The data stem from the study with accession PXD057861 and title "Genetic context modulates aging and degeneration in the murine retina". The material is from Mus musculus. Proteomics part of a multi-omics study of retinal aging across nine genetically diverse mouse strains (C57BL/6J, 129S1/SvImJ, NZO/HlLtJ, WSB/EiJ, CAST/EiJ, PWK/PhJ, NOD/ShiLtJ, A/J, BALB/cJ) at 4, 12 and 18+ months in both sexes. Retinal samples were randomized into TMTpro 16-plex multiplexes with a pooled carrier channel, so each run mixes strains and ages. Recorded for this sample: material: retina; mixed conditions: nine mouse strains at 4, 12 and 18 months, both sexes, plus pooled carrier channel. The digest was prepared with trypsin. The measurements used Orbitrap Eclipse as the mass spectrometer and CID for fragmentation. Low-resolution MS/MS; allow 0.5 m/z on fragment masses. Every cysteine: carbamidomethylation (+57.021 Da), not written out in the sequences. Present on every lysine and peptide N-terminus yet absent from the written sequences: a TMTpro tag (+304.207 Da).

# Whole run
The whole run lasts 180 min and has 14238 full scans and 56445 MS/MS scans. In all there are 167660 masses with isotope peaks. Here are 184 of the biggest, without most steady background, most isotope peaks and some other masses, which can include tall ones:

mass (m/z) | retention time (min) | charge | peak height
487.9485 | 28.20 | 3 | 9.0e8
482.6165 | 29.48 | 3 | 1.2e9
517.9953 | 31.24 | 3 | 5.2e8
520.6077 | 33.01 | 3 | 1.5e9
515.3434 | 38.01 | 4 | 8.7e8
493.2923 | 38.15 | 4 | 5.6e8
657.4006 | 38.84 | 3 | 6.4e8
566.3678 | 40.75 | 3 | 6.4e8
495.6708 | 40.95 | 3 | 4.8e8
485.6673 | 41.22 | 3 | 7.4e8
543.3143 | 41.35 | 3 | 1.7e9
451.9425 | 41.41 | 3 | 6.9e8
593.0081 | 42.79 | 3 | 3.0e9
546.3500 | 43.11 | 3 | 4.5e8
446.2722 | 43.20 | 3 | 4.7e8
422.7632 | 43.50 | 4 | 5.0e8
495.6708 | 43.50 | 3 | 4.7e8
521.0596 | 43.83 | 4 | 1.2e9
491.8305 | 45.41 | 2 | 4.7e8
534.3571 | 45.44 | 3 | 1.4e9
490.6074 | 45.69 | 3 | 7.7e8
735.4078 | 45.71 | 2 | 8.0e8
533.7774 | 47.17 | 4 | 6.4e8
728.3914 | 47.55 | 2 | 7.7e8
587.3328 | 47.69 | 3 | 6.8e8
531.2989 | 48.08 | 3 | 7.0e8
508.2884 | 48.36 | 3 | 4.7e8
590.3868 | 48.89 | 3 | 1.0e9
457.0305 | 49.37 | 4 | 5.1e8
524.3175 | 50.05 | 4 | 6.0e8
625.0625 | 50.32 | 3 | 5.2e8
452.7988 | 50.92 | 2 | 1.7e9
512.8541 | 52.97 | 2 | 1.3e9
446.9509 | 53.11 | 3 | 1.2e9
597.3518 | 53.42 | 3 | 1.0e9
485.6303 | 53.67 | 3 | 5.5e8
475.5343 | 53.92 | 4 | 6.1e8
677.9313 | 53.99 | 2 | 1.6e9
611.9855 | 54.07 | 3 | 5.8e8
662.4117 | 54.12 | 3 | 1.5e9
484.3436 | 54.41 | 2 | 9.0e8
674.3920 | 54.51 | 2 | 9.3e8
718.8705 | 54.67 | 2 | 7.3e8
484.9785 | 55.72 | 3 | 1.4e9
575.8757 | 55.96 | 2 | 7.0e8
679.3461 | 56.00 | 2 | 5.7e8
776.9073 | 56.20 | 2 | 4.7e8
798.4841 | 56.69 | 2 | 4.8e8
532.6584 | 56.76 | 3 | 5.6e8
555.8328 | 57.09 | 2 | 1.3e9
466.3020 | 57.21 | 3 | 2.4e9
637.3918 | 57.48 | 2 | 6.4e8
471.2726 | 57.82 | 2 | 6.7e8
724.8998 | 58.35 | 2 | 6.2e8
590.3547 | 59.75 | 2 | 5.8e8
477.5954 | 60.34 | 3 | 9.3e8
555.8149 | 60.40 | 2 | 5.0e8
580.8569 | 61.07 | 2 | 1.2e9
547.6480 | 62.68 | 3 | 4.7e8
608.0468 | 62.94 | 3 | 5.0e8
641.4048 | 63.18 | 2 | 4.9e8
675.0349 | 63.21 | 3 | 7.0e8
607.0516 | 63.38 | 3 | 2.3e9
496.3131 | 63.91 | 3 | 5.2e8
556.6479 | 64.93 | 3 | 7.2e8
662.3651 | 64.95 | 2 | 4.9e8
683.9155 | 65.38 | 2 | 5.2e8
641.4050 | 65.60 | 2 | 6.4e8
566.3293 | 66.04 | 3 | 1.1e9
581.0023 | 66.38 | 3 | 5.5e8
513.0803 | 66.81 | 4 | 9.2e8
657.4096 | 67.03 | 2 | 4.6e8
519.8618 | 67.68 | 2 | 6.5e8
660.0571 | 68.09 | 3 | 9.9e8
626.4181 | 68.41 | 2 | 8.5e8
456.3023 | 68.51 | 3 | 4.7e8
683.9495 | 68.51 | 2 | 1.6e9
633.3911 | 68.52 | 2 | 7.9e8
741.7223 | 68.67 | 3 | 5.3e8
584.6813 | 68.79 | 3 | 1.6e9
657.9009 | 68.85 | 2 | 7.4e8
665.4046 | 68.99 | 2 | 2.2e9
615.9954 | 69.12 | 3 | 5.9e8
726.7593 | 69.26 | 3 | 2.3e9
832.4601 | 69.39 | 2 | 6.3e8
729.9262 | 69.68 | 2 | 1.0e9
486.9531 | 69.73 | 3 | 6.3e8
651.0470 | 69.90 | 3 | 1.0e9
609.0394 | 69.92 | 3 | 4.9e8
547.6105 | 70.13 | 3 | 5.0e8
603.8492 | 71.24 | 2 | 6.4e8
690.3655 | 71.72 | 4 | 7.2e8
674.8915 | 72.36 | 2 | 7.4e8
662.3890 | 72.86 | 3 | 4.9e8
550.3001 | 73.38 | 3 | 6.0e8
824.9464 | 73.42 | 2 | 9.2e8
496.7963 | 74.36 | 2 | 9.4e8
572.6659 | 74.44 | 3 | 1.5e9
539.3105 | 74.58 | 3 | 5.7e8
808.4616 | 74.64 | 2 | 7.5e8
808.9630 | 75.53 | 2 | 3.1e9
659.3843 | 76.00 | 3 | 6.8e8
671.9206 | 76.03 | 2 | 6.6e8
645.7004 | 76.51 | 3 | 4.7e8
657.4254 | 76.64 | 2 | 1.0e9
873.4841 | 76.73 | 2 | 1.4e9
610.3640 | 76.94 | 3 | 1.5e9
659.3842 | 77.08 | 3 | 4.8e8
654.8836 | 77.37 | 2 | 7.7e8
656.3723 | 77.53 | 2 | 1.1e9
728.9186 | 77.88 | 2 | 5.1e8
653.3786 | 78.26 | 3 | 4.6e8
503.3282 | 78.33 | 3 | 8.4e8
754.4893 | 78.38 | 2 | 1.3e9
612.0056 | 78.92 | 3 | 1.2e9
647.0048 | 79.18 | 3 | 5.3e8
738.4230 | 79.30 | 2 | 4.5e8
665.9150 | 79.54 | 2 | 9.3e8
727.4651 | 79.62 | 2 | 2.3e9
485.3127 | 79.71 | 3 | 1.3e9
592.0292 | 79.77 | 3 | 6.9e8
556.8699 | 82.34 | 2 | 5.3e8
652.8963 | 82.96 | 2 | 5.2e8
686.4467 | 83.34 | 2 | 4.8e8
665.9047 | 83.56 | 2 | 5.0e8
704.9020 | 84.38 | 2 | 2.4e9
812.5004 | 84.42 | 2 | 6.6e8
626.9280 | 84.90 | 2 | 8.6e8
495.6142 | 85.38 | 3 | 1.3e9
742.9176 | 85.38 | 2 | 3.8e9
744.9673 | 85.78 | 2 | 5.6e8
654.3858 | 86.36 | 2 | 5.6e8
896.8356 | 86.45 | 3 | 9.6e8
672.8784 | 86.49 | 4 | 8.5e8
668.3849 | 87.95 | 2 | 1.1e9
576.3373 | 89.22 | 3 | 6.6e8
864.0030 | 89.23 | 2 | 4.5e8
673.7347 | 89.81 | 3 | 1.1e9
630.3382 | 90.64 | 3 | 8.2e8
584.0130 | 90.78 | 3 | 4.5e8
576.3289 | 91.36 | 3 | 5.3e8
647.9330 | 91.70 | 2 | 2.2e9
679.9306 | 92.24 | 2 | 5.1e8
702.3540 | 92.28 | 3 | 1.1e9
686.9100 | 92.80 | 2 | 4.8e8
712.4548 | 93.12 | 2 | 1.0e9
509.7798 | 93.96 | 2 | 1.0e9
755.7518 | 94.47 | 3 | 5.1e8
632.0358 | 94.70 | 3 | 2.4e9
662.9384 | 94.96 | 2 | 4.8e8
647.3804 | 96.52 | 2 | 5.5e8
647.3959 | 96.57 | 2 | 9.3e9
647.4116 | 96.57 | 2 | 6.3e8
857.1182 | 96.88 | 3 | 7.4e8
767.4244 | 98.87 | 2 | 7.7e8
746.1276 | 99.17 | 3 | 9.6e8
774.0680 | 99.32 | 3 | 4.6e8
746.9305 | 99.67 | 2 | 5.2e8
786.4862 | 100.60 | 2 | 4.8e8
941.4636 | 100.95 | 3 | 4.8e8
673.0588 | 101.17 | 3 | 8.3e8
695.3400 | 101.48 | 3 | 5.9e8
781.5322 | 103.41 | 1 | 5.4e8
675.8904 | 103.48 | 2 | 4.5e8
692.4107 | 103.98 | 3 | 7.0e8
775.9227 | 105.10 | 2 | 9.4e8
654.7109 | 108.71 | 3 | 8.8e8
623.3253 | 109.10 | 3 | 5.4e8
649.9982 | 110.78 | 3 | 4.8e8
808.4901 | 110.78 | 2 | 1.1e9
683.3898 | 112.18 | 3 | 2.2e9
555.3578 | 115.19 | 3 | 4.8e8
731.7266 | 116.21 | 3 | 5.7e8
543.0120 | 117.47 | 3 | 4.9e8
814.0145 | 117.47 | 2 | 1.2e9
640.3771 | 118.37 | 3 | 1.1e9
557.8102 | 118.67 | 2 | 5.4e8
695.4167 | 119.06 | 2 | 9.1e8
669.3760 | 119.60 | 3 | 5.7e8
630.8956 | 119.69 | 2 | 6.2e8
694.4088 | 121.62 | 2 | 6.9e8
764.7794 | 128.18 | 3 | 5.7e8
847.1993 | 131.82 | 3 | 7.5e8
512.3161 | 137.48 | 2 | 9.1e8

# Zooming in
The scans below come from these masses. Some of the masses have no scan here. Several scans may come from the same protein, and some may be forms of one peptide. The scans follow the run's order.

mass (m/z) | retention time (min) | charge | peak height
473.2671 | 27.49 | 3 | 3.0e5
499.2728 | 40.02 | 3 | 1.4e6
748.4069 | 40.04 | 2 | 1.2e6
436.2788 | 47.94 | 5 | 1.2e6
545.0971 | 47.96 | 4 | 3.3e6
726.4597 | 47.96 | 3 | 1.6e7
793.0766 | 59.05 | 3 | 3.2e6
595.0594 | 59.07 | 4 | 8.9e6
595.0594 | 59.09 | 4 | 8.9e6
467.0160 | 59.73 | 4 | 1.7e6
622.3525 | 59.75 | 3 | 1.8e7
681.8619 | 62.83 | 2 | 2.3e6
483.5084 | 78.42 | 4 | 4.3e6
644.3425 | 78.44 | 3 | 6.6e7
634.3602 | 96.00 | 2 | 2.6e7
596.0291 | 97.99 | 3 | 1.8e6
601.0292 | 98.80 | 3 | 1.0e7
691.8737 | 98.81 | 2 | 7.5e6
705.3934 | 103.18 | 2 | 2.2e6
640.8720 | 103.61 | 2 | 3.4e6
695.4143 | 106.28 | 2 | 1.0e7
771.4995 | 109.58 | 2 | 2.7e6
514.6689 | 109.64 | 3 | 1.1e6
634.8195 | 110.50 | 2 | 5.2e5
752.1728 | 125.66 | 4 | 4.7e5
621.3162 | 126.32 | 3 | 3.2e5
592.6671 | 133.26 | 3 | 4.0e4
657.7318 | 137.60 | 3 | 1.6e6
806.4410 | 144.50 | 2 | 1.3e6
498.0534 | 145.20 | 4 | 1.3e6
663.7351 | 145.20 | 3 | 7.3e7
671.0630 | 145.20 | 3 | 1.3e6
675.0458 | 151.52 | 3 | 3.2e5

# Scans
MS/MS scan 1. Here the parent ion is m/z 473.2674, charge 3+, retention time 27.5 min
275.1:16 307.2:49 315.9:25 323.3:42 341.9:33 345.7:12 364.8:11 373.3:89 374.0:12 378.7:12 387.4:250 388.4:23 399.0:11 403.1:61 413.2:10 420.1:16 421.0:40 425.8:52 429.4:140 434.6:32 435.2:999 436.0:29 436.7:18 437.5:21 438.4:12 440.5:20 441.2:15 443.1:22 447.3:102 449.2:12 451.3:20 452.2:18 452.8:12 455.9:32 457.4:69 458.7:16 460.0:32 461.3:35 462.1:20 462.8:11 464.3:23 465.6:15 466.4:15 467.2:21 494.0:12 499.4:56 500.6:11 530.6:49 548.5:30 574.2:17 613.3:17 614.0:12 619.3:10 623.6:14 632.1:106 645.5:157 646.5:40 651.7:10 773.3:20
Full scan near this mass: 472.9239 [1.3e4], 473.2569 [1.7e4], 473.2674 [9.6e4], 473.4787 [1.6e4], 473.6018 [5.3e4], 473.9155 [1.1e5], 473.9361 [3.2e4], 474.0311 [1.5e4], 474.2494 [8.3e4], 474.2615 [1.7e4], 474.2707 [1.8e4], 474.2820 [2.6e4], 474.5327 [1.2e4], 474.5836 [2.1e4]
What each peak is: 548.5 y2; 645.5 y3; 499.4 b2; 773.3 b4; 387.4 b4²⁺; 435.2 b6³⁺; 500.6 b2+i; 646.5 y3+i
Peptide: GHNCPKP
Confidence: 90%

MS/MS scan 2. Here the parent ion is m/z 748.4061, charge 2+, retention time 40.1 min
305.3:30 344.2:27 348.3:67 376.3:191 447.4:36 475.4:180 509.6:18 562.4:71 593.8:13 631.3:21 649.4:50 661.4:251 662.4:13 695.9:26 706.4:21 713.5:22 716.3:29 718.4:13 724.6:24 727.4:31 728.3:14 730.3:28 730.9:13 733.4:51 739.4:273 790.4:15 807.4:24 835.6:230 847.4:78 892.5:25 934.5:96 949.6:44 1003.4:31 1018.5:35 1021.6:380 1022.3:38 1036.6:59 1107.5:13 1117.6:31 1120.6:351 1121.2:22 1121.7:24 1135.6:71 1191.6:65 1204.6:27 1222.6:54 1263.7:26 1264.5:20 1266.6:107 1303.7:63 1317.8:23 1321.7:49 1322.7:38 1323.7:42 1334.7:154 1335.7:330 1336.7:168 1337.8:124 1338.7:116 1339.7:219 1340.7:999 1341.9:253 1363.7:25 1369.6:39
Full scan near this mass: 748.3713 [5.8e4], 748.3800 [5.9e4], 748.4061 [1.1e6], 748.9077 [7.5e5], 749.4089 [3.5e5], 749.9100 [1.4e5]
What each peak is: 661.4 y7; 847.4 y9; 934.5 y10; 1021.6 y11; 1120.6 y12; 376.3 b1; 475.4 b2; 562.4 b3; 649.4 b4; 706.4 b5; 835.6 b6; 892.5 b7; 949.6 b8; 1036.6 b9; 1135.6 b10; 1222.6 b11; 1321.7 b12; 344.2 y3-NH3; 1018.5 b9-H2O; 1117.6 b10-H2O; 1303.7 b12-H2O; 348.3 a1; 447.4 a2; 739.4 p-H2O²⁺; 662.4 y7+i; 1322.7 b12+i
Peptide: AVSSGEGGSVSVR
Confidence: 99%

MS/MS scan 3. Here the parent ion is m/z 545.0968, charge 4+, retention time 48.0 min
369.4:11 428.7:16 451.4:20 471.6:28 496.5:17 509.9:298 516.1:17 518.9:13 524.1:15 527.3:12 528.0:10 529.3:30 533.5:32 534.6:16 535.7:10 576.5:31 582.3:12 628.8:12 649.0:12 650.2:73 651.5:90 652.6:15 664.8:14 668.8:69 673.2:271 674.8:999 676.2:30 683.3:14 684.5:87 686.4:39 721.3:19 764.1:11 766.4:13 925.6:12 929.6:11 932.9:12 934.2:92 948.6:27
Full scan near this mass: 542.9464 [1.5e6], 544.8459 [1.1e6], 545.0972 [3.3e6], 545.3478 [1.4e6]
What each peak is: 651.5 y3; 471.6 b4³⁺; 509.9 b5³⁺; 533.5 b6³⁺; 576.5 b7³⁺; 652.6 y3+i
Peptide: KLKEDAEK
Confidence: 98%

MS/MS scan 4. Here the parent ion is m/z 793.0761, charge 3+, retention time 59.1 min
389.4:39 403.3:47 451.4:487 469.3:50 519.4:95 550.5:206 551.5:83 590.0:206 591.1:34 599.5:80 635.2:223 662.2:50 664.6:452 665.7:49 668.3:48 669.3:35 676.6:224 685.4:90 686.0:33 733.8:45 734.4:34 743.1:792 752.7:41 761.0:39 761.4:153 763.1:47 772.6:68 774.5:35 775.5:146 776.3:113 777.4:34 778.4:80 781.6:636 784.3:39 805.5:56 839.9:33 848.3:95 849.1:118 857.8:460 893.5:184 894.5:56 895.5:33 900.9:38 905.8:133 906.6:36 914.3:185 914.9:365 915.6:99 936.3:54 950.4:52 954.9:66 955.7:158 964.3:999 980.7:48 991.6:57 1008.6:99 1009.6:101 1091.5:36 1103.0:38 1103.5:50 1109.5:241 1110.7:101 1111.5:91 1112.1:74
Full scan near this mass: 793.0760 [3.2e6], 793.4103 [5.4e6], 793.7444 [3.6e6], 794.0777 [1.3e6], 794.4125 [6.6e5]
What each peak is: 451.4 y1; 550.5 y2; 664.6 y3; 893.5 y5; 1008.6 y6; 1109.5 y7; 980.7 y14²⁺; 668.3 b3; 805.5 b4; 519.4 b6²⁺; 599.5 b7²⁺; 635.2 b8²⁺; 685.4 b9²⁺; 743.1 b10²⁺; 857.8 b12²⁺; 914.9 b13²⁺; 964.3 b14²⁺; 775.5 y4-NH3; 991.6 y6-NH3; 676.6 b9-H2O²⁺; 1009.6 a6; 551.5 y2+i; 665.7 y3+i; 894.5 y5+i; 1110.7 y7+i
Peptide: IYSHMTCATDTQNVK
Confidence: 99%

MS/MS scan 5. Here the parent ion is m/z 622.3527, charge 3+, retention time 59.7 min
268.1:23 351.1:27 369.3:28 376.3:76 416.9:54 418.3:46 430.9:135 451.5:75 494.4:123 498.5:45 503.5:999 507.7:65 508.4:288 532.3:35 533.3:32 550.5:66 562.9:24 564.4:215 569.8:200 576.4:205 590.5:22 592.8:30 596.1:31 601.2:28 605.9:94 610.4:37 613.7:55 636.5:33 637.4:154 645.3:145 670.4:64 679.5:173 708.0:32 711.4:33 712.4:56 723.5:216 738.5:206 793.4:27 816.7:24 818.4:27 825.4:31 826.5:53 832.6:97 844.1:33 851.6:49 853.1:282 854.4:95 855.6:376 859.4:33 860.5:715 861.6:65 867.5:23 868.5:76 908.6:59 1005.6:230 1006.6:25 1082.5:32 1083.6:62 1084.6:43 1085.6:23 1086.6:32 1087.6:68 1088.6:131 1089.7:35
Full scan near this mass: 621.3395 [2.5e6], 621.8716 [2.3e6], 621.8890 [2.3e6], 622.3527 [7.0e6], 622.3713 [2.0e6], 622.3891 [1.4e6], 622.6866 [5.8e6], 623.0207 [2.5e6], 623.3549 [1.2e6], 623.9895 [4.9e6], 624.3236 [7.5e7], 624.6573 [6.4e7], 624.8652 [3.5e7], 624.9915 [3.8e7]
What each peak is: 451.5 y1; 508.4 y2; 637.4 y3; 738.5 y4; 851.6 y5; 908.6 y6; 1005.6 y7; 503.5 y7²⁺; 645.3 y9²⁺; 376.3 b1; 576.4 b3; 723.5 b4; 860.5 b5; 564.4 b8²⁺; 679.5 b10²⁺; 708.0 b11²⁺; 494.4 y7-H2O²⁺; 605.9 b9-H2O²⁺; 832.6 a5; 430.9 b5²⁺ or y9³⁺; 861.6 b5+i; 1006.6 y7+i
Peptide: AAEFHPGLTEGK
Confidence: 99%

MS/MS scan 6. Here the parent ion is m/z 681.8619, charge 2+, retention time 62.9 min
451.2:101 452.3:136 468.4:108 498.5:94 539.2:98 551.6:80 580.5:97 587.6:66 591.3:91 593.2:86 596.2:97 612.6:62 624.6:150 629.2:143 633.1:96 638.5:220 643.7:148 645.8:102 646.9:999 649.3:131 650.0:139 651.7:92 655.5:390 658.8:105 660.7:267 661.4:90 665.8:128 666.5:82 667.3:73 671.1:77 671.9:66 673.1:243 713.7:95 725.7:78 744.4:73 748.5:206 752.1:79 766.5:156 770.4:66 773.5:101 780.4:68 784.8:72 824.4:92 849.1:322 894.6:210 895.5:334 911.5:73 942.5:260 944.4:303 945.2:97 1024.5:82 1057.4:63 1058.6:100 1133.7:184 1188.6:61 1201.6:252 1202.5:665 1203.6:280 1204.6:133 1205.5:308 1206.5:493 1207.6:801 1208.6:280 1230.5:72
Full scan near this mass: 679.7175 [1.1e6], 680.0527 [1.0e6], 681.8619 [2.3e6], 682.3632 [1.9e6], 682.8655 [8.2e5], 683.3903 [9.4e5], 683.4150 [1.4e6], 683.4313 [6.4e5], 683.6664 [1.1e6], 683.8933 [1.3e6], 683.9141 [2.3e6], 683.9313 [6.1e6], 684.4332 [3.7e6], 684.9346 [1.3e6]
What each peak is: 824.4 y6; 895.5 y7; 468.4 b1; 539.2 b2; 638.5 b3; 766.5 b4; 894.6 b5; 1057.4 b6; 1188.6 b7; 451.2 y3-H2O; 452.3 y3-NH3; 748.5 b4-H2O; 673.1 p-H2O²⁺
Peptide: YAVQQYMR
Confidence: 90%

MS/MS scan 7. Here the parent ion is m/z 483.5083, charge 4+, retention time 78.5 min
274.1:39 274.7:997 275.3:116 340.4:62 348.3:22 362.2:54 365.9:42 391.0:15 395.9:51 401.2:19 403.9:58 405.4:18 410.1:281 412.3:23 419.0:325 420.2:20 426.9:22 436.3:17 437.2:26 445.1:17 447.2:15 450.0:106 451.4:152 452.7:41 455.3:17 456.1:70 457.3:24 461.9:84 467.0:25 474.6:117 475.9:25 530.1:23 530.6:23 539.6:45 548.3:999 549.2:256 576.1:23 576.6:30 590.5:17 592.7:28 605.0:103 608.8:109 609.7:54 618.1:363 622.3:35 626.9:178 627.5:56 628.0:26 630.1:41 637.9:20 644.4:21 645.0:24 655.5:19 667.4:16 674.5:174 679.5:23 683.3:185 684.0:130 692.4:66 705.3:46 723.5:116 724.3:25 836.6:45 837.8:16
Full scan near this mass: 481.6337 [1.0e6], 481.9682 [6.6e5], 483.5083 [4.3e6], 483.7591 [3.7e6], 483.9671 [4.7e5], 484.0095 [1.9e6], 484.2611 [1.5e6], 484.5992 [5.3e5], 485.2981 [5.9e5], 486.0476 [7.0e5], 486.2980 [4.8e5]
What each peak is: 451.4 y1; 274.7 y2²⁺; 679.5 y3; 605.0 y8²⁺; 622.3 b3; 723.5 b4; 836.6 b5; 626.9 b9²⁺; 618.1 b9-H2O²⁺; 683.3 b10-H2O²⁺; 419.0 b5²⁺ or y5²⁺; 724.3 b4+i; 837.8 b5+i
Peptide: MADTIEEGTMPK
Confidence: 99%

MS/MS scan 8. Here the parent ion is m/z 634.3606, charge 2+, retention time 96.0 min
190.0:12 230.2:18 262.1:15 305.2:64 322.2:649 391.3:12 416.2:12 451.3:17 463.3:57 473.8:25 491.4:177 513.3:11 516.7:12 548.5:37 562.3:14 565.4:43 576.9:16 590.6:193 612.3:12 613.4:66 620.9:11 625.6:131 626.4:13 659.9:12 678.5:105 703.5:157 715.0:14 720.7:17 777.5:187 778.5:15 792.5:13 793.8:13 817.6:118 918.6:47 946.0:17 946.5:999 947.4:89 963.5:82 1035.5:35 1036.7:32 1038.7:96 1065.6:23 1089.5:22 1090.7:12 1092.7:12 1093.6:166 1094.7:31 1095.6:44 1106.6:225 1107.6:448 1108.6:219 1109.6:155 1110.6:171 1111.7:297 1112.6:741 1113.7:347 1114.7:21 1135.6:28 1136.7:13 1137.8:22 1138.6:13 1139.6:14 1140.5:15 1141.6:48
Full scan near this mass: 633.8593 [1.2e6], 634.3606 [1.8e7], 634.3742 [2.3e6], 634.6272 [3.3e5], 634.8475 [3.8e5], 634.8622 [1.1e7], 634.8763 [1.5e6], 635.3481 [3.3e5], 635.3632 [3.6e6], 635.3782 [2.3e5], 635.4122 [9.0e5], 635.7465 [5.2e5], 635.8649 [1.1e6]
What each peak is: 322.2 y2; 565.4 y4; 678.5 y5; 777.5 y6; 491.4 b1; 590.6 b2; 703.5 b3; 817.6 b4; 946.5 b5; 1093.6 b6; 305.2 y2-NH3; 463.3 a1; 918.6 a5; 1065.6 a6; 625.6 p-H2O²⁺; 778.5 y6+i; 947.4 b5+i; 1094.7 b6+i
Peptide: WVLNEFR
Confidence: 99%

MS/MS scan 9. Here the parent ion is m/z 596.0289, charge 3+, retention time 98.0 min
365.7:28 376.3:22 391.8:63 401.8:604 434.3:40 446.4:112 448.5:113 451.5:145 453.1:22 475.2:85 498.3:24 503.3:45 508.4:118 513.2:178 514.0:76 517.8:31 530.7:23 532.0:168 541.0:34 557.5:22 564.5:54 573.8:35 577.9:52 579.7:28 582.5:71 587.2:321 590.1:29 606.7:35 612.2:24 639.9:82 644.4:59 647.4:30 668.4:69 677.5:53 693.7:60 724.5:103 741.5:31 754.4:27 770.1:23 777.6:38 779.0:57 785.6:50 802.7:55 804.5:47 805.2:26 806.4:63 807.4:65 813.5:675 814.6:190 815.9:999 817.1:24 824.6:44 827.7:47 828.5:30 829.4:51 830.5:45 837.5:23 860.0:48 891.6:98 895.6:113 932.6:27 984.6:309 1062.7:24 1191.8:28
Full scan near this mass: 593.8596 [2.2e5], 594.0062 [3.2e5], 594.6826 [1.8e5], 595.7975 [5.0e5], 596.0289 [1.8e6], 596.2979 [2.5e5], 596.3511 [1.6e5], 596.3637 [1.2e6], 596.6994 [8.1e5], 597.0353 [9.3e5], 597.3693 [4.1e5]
What each peak is: 451.5 y1; 508.4 y2; 724.5 y4; 837.5 y5; 984.6 y6; 802.7 b4; 401.8 b4²⁺; 475.2 b5²⁺; 1062.7 b6; 532.0 b6²⁺; 1191.8 b7; 639.9 b8²⁺; 668.4 b9²⁺
Peptide: RLIDFLESGK
Confidence: 99%

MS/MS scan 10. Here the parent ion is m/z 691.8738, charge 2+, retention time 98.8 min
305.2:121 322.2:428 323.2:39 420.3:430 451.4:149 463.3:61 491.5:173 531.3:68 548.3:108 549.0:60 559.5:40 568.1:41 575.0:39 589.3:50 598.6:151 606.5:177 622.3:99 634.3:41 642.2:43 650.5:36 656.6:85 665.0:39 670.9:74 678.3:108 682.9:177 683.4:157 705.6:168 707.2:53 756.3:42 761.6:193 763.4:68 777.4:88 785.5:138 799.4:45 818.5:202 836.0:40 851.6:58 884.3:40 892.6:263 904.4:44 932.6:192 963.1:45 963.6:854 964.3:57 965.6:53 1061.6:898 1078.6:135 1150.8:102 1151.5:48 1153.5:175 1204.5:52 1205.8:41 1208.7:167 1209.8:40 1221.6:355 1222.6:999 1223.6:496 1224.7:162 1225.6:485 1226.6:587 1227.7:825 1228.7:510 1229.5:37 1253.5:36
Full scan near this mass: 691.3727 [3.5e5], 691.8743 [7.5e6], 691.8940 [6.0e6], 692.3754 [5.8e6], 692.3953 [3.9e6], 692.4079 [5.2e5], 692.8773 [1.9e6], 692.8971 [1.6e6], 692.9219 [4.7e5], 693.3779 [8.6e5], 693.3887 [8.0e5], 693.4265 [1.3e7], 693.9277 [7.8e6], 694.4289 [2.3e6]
Relative to scan 8, the neutral mass is about 115.03 Da heavier. Recurring here: scan 8's y2, y5 and y6. Moved by the same mass: that scan's b1 to 606.5 (b2 here), b2 to 705.6 (b3 here), b3 to 818.5 (b4 here), b4 to 932.6 (b5 here), b5 to 1061.6 (b6 here).
What each peak is: 322.2 y2; 451.4 y3; 678.3 y5; 777.4 y6; 963.6 y7; 420.3 b1; 606.5 b2; 705.6 b3; 818.5 b4; 932.6 b5; 1061.6 b6; 1208.7 b7; 305.2 y2-NH3; 548.3 y4-NH3; 682.9 p-H2O²⁺; 1209.8 b7+i
Peptide: DWVLNEFR
Confidence: 99%

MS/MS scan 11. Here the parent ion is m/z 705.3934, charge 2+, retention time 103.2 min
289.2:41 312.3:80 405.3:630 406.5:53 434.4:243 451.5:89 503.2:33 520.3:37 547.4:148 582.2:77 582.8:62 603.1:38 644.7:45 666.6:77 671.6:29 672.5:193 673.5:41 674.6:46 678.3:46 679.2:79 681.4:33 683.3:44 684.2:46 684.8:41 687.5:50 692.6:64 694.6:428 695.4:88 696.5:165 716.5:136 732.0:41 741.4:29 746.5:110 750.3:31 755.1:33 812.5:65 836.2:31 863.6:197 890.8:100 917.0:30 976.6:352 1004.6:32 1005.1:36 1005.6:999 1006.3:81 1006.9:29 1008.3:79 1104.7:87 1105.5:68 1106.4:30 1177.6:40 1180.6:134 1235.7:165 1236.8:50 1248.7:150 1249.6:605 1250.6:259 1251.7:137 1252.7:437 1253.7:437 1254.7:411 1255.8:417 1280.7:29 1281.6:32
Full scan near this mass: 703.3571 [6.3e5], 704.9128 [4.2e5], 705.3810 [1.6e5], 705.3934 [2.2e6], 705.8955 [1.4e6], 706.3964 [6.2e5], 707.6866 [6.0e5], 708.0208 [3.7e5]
What each peak is: 405.3 y3; 520.3 y4; 716.5 y6; 863.6 y7; 976.6 y8; 434.4 b1; 547.4 b2; 694.6 b3; 890.8 b5; 1005.6 b6; 1104.7 b7; 1235.7 b8; 289.2 y2-NH3; 666.6 a3; 696.5 p-H2O²⁺; 695.4 b3+i; 1105.5 b7+i; 1236.8 b8+i
Peptide: ELFPVDVMR
Confidence: 99%

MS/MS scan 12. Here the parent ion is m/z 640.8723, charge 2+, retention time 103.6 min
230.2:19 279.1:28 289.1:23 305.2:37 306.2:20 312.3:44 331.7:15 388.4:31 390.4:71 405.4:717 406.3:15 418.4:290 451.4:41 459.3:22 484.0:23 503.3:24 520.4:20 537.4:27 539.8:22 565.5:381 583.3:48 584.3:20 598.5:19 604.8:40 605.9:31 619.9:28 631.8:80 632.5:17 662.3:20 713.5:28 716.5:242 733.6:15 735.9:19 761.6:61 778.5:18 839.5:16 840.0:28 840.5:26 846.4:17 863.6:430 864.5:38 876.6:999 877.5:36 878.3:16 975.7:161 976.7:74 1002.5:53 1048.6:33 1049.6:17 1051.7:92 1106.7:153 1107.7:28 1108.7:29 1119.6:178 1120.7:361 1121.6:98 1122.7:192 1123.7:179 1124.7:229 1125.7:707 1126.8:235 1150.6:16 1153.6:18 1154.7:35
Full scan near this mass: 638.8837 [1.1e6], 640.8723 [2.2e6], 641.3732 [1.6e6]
Relative to scan 11, the neutral mass is about 129.04 Da lighter. Shared peaks include that scan's y3, y6 and y7. Shifted by that mass: scan 11's b2 to 418.4 (b1 here), b3 to 565.5 (b2 here), b5 to 761.6 (b4 here), b6 to 876.6 (b5 here), b7 to 975.7 (b6 here).
What each peak is: 405.4 y3; 716.5 y6; 863.6 y7; 418.4 b1; 565.5 b2; 761.6 b4; 876.6 b5; 975.7 b6; 1106.7 b7; 388.4 y3-NH3; 503.3 y4-NH3; 390.4 a1; 537.4 a2; 406.3 y3+i; 864.5 y7+i; 877.5 b5+i; 976.7 b6+i; 1107.7 b7+i
Peptide: LFPVDVMR
Confidence: 99%

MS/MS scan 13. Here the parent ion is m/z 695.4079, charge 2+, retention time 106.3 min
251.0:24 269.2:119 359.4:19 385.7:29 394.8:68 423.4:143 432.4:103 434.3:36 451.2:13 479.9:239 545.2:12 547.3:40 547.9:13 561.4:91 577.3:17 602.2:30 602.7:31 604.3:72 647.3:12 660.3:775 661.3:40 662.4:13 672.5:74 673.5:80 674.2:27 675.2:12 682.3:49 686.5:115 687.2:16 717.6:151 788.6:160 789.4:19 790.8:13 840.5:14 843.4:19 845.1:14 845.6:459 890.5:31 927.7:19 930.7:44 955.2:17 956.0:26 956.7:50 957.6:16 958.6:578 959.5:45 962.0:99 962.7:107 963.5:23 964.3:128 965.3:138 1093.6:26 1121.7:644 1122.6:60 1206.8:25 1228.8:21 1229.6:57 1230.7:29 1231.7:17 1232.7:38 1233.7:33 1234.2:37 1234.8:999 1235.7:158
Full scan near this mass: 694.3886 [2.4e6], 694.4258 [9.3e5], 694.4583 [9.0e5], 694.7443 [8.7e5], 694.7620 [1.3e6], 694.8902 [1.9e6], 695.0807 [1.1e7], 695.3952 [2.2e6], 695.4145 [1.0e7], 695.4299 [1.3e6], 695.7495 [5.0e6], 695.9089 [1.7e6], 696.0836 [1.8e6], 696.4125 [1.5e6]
What each peak is: 269.2 y2; 432.4 y3; 673.5 y6; 956.7 y9; 434.3 b1; 547.3 b2; 604.3 b3; 717.6 b4; 788.6 b5; 845.6 b6; 958.6 b7; 1121.7 b8; 1234.8 b9; 930.7 a7; 1206.8 a9; 686.5 p-H2O²⁺; 789.4 b5+i; 957.6 y9+i; 959.5 b7+i; 1122.6 b8+i; 1235.7 b9+i
Peptide: ELGIAGLYLH
Confidence: 99%

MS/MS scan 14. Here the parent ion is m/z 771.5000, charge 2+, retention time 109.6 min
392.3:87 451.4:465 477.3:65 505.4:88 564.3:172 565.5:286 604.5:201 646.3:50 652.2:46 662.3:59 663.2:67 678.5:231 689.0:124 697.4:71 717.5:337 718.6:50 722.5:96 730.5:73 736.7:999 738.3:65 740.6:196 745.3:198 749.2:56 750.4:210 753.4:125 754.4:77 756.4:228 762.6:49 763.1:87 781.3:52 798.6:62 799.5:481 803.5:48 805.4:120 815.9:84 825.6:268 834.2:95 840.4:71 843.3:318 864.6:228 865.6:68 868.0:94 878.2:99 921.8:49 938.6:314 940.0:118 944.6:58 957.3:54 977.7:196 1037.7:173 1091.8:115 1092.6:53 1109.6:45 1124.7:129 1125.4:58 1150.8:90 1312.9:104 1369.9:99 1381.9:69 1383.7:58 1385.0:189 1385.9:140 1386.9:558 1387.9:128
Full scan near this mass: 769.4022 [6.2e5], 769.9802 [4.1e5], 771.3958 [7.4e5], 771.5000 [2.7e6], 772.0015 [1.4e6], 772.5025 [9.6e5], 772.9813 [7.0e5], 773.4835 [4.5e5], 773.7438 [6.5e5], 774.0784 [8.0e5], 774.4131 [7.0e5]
What each peak is: 451.4 y1; 565.5 y2; 678.5 y3; 825.6 y4; 938.6 y5; 1037.7 y6; 1150.8 y7; 392.3 b1; 505.4 b2; 604.5 b3; 717.5 b4; 864.6 b5; 977.7 b6; 1091.8 b7; 921.8 y5-NH3; 477.3 a2; 762.6 p-H2O²⁺; 718.6 b4+i; 865.6 b5+i; 1092.6 b7+i
Peptide: SIVLFLNK
Confidence: 99%

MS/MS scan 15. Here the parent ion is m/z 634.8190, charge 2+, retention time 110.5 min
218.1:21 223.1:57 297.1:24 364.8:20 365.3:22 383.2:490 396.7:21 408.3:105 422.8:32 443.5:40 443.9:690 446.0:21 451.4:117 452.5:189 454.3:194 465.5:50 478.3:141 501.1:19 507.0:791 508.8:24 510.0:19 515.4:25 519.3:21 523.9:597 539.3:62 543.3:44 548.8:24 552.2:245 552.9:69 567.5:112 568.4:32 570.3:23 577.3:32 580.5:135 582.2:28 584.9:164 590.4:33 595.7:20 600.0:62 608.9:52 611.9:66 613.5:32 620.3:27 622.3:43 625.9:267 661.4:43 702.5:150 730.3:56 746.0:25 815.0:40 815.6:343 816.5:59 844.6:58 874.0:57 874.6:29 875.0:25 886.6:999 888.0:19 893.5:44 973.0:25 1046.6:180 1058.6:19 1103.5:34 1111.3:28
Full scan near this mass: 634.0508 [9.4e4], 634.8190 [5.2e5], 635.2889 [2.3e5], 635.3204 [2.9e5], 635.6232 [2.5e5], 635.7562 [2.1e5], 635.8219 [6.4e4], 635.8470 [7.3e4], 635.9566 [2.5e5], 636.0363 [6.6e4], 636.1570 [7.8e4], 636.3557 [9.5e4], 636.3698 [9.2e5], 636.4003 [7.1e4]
What each peak is: 223.1 y2; 383.2 y3; 454.3 y4; 567.5 y5; 730.3 y6; 893.5 y7; 539.3 b2; 702.5 b3; 815.6 b4; 886.6 b5; 1046.6 b6; 1103.5 b7; 625.9 p-H2O²⁺; 568.4 y5+i; 816.5 b4+i
Peptide: AYYLACGF
Confidence: 99%

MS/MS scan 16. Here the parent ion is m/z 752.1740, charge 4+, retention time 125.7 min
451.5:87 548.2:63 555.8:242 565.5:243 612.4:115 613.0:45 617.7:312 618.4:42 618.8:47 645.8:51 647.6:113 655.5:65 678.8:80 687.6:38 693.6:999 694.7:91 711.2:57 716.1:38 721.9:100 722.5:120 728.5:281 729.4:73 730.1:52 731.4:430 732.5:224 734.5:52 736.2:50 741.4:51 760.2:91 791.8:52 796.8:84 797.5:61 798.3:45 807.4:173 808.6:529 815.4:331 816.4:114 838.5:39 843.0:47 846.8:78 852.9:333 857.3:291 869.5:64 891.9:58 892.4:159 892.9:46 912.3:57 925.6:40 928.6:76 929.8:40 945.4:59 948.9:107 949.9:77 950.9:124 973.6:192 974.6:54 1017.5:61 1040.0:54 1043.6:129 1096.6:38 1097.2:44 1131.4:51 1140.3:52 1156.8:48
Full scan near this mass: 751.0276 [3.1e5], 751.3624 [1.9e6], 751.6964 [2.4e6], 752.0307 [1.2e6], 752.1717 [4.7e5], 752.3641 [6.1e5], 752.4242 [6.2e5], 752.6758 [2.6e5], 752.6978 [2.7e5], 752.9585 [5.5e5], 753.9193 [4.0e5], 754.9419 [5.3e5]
What each peak is: 451.5 y1; 565.5 y2; 728.5 y3; 815.4 y4; 928.6 y5; 1043.6 y6; 1156.8 y7; 647.6 y8²⁺; 892.4 y12²⁺; 948.9 y13²⁺; 796.8 y17³⁺; 618.4 b3; 973.6 b6; 555.8 b7²⁺; 612.4 b8²⁺; 807.4 b11²⁺; 857.3 b12²⁺; 925.6 b13²⁺; 617.7 b13³⁺; 693.6 b15³⁺; 731.4 b16³⁺; 760.2 b17³⁺; 852.9 b19³⁺; 797.5 y4-H2O; 729.4 y3+i; 816.4 y4+i; 929.8 y5+i; 974.6 b6+i
Peptide: VVDNLQHLYNLVHLDLSYNK
Confidence: 99%

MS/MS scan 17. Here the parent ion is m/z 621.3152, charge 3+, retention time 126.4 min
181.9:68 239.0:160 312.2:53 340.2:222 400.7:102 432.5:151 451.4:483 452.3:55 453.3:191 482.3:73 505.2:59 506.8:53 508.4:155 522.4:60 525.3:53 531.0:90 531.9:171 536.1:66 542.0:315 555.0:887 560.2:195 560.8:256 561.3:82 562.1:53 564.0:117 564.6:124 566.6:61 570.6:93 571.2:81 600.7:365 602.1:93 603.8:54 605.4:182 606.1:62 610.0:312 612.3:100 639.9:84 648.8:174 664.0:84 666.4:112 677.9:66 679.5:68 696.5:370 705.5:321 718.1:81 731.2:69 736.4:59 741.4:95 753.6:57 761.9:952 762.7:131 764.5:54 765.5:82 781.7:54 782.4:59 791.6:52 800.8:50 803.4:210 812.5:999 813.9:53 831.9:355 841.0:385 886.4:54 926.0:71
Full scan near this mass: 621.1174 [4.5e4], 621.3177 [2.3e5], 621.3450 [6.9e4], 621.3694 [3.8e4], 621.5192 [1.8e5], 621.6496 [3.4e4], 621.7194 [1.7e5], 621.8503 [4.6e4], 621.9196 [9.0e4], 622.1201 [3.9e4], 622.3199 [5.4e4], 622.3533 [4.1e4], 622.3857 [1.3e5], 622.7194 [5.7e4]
What each peak is: 239.0 y2; 340.2 y3; 453.3 y4; 400.7 b5²⁺; 531.9 b7²⁺; 605.4 b8²⁺; 648.8 b9²⁺; 705.5 b10²⁺; 761.9 b11²⁺; 812.5 b12²⁺; 841.0 b13²⁺; 639.9 b9-H2O²⁺; 696.5 b10-H2O²⁺; 803.4 b12-H2O²⁺; 831.9 b13-H2O²⁺
Peptide: HGGEDYVFSLLTGY
Confidence: 99%

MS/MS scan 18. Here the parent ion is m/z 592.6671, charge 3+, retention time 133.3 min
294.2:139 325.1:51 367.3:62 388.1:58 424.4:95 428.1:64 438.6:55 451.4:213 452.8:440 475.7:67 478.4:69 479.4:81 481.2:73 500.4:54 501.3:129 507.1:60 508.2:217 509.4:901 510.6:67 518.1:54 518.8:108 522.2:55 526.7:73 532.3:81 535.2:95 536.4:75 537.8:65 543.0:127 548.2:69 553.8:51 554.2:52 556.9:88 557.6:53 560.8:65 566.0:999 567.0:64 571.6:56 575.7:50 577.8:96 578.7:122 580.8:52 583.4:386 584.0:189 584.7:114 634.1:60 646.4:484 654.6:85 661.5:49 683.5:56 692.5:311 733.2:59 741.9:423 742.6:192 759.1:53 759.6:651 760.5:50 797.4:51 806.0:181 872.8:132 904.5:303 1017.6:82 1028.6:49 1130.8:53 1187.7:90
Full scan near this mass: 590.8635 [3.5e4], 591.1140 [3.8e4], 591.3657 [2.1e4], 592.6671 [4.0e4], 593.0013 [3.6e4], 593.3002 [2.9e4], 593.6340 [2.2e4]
What each peak is: 294.2 y2; 646.4 y6; 759.6 y7; 872.8 y8; 661.5 b3; 904.5 b5; 452.8 b5²⁺; 1017.6 b6; 509.4 b6²⁺; 1130.8 b7; 566.0 b7²⁺; 1187.7 b8; 692.5 b10²⁺; 741.9 b11²⁺; 806.0 b12²⁺; 500.4 b6-H2O²⁺; 556.9 b7-H2O²⁺; 683.5 b10-H2O²⁺; 760.5 y7+i
Peptide: ELNNEILGPVVQF
Confidence: 99%

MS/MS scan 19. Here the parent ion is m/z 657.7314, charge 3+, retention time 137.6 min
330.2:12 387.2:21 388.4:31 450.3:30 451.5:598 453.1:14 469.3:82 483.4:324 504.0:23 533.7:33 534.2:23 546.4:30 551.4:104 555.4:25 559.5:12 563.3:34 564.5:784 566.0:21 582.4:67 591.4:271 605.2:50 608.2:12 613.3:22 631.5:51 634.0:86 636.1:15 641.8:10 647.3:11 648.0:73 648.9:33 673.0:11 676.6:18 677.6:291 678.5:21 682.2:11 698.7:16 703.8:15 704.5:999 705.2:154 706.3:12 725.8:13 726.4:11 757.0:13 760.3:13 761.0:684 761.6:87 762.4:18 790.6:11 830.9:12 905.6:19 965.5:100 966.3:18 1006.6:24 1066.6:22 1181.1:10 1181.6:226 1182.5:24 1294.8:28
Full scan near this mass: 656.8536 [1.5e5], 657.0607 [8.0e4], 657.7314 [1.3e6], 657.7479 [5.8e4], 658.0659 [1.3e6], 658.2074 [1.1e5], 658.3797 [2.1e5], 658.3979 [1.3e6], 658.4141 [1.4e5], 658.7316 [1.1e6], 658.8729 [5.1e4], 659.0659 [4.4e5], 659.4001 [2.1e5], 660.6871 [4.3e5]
What each peak is: 451.5 y1; 564.5 y2; 677.6 y3; 1006.6 y6; 504.0 y6²⁺; 551.4 b2; 965.5 b6; 483.4 b6²⁺; 1066.6 b7; 1181.6 b8; 591.4 b8²⁺; 1294.8 b9; 648.0 b9²⁺; 704.5 b10²⁺; 582.4 b8-H2O²⁺; 678.5 y3+i; 966.3 b6+i; 1182.5 b8+i
Peptide: FVFD[-18.0106]AVTDIIIK
Confidence: 85%

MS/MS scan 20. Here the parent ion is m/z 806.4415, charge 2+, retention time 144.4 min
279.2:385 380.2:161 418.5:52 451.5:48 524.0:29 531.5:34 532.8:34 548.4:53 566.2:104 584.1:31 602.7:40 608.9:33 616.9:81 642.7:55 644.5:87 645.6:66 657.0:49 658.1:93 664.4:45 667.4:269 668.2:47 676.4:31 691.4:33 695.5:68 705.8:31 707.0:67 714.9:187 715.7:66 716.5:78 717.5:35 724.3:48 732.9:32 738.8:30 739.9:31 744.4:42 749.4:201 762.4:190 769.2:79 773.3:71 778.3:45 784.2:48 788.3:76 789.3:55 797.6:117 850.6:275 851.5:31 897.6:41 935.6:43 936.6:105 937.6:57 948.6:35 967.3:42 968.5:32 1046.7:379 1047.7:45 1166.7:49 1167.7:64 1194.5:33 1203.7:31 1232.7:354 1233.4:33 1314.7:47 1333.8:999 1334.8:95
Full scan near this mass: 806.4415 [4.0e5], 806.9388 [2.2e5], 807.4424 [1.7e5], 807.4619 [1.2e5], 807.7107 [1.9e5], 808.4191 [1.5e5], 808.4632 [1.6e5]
What each peak is: 279.2 y2; 380.2 y3; 566.2 y4; 762.4 y6; 948.6 y8; 1194.5 y10; 418.5 b1; 664.4 b3; 850.6 b5; 1046.7 b7; 1232.7 b8; 1333.8 b9; 744.4 y6-H2O; 797.6 p-H2O²⁺; 851.5 b5+i; 1047.7 b7+i; 1334.8 b9+i
Peptide: LFVGEPVWTPY
Confidence: 99%

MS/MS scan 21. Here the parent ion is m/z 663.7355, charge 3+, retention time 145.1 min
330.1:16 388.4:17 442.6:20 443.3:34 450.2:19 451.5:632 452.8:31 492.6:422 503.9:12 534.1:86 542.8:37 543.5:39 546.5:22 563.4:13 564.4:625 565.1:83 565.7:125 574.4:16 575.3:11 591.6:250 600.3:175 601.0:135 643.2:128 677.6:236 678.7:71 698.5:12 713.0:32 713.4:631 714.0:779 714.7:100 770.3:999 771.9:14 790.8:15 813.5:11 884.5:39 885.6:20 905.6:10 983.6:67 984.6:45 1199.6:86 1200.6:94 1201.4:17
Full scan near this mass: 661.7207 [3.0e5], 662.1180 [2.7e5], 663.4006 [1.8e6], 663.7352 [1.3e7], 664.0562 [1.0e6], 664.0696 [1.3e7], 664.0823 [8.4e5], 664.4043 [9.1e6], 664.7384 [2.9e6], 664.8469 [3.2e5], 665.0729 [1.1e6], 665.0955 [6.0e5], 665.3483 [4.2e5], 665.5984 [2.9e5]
Against scan 19, the neutral mass is about 18.01 Da heavier. The peaks in common include scan 19's y1, y2 and y3. Shifted by that mass, divided by the ion's charge: that scan's b6 to 983.6, b6²⁺ to 492.6, b8 to 1199.6, b8²⁺ to 600.3, b10²⁺ to 713.4.
What each peak is: 451.5 y1; 564.4 y2; 677.6 y3; 905.6 y5; 884.5 b5; 983.6 b6; 492.6 b6²⁺; 542.8 b7²⁺; 1199.6 b8; 600.3 b8²⁺; 713.4 b10²⁺; 770.3 b11²⁺; 546.5 y2-H2O; 534.1 b7-H2O²⁺; 591.6 b8-H2O²⁺; 678.7 y3+i; 885.6 b5+i; 984.6 b6+i
Peptide: FVFDAVTDIIIK
Confidence: 99%

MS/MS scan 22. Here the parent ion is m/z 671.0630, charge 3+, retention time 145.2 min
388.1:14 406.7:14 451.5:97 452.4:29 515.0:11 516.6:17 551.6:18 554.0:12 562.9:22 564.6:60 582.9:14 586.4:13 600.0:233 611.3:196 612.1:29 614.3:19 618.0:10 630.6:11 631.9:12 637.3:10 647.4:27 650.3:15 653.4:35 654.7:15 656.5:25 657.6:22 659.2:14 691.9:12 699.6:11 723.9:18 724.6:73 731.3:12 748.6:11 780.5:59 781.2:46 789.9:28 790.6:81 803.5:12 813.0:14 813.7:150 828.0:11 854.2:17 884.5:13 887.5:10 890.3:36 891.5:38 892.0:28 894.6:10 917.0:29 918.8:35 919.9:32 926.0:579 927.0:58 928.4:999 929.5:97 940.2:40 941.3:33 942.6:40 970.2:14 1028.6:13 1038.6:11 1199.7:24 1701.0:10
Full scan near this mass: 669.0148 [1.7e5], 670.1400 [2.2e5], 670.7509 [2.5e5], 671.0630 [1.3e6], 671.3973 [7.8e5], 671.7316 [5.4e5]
What each peak is: nothing assigned
Peptide: unidentified

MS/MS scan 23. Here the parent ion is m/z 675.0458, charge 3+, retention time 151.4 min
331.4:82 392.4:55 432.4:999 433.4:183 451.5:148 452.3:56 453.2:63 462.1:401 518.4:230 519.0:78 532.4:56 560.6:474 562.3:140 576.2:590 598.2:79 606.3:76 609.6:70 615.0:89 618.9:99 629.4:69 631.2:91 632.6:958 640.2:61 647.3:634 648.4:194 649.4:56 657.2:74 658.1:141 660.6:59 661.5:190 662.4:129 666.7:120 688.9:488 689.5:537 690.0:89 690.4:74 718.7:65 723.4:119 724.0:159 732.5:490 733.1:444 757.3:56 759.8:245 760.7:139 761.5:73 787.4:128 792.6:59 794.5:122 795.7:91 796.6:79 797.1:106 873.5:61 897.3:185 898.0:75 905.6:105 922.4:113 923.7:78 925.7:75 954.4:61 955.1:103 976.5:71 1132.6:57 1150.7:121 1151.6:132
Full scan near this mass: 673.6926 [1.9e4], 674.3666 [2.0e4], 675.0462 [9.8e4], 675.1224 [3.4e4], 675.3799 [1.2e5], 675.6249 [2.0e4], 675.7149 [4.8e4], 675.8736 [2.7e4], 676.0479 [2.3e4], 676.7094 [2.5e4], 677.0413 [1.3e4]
What each peak is: 432.4 y3; 560.6 y4; 647.3 y5; 759.8 b4; 462.1 b5²⁺; 576.2 b7²⁺; 632.6 b8²⁺; 732.5 b10²⁺; 688.9 b9²⁺ or y11²⁺; 433.4 y3+i; 648.4 y5+i
Peptide: VLELYLDLLSQPCR
Confidence: 99%

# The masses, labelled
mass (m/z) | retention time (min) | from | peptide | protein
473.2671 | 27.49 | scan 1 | GHNCPKP | Ddx5
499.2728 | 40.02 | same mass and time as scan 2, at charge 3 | AVSSGEGGSVSVR | Gprin1
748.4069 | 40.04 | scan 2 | AVSSGEGGSVSVR | Gprin1
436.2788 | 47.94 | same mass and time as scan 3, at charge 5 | KLKEDAEK | Gnat1
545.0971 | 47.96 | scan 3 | KLKEDAEK | Gnat1
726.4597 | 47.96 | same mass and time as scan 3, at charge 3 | KLKEDAEK | Gnat1
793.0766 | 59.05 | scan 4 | IYSHMTCATDTQNVK | Gnat1 (or a close relative)
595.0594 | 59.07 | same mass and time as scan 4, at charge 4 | IYSHMTCATDTQNVK | Gnat1 (or a close relative)
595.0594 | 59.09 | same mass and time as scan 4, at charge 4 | IYSHMTCATDTQNVK | Gnat1 (or a close relative)
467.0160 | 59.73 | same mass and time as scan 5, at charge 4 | AAEFHPGLTEGK | Map4 (or a close relative)
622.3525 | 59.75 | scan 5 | AAEFHPGLTEGK | Map4 (or a close relative)
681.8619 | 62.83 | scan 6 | YAVQQYMR | Acad8
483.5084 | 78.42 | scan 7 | MADTIEEGTMPK | Gnat1
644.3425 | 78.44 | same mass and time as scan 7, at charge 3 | MADTIEEGTMPK | Gnat1
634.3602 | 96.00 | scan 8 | WVLNEFR | Ddx17
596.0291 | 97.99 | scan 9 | RLIDFLESGK | Ddx17
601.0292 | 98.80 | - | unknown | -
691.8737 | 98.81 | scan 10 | DWVLNEFR | Ddx17
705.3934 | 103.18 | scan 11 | ELFPVDVMR | Acad8
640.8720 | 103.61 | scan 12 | LFPVDVMR | Acad8
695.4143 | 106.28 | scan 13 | ELGIAGLYLH | Map4 (or a close relative)
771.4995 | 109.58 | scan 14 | SIVLFLNK | Gnat1 (or a close relative)
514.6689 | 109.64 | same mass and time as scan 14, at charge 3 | SIVLFLNK | Gnat1 (or a close relative)
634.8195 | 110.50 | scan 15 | AYYLACGF | Dctn4
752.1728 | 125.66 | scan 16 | VVDNLQHLYNLVHLDLSYNK | Nisch
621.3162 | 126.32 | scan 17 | HGGEDYVFSLLTGY | Cyc1
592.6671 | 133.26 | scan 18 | ELNNEILGPVVQF | Nlgn2
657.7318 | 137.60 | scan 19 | FVFD[-18.0106]AVTDIIIK | Gnat1 (or a close relative)
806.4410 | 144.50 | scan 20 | LFVGEPVWTPY | Adi1
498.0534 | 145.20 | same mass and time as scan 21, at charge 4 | FVFDAVTDIIIK | Gnat1 (or a close relative)
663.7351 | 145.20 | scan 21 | FVFDAVTDIIIK | Gnat1 (or a close relative)
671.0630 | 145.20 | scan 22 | unknown | -
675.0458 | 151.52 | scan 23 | VLELYLDLLSQPCR | Gstt1

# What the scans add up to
- Scans 3, 4, 7, 14, 19 and 21: 5 peptides of Guanine nucleotide-binding protein G(t) subunit alpha-1 (Gnat1, P20612). These scans cover residues 18-25, 106-117, 259-266 and 315-341 of its 350 residues. 3 of the peptides could also come from a close relative.
- Scans 5 and 13: 2 peptides of Isoform 4 of Microtubule-associated protein 4 (Map4, P27546-4). These scans cover residues 130-141 and 409-418 of its 902 residues. Each could also come from a close relative.
- Scans 6, 11 and 12: 3 peptides of Isobutyryl-CoA dehydrogenase, mitochondrial (Acad8, Q9D7B6). These scans cover residues 69-77 and 380-387 of its 413 residues.
- Scans 8, 9 and 10: 3 peptides of Probable ATP-dependent RNA helicase DDX17 (Ddx17, Q501J6). These scans cover residues 225-234 and 379-386 of its 650 residues.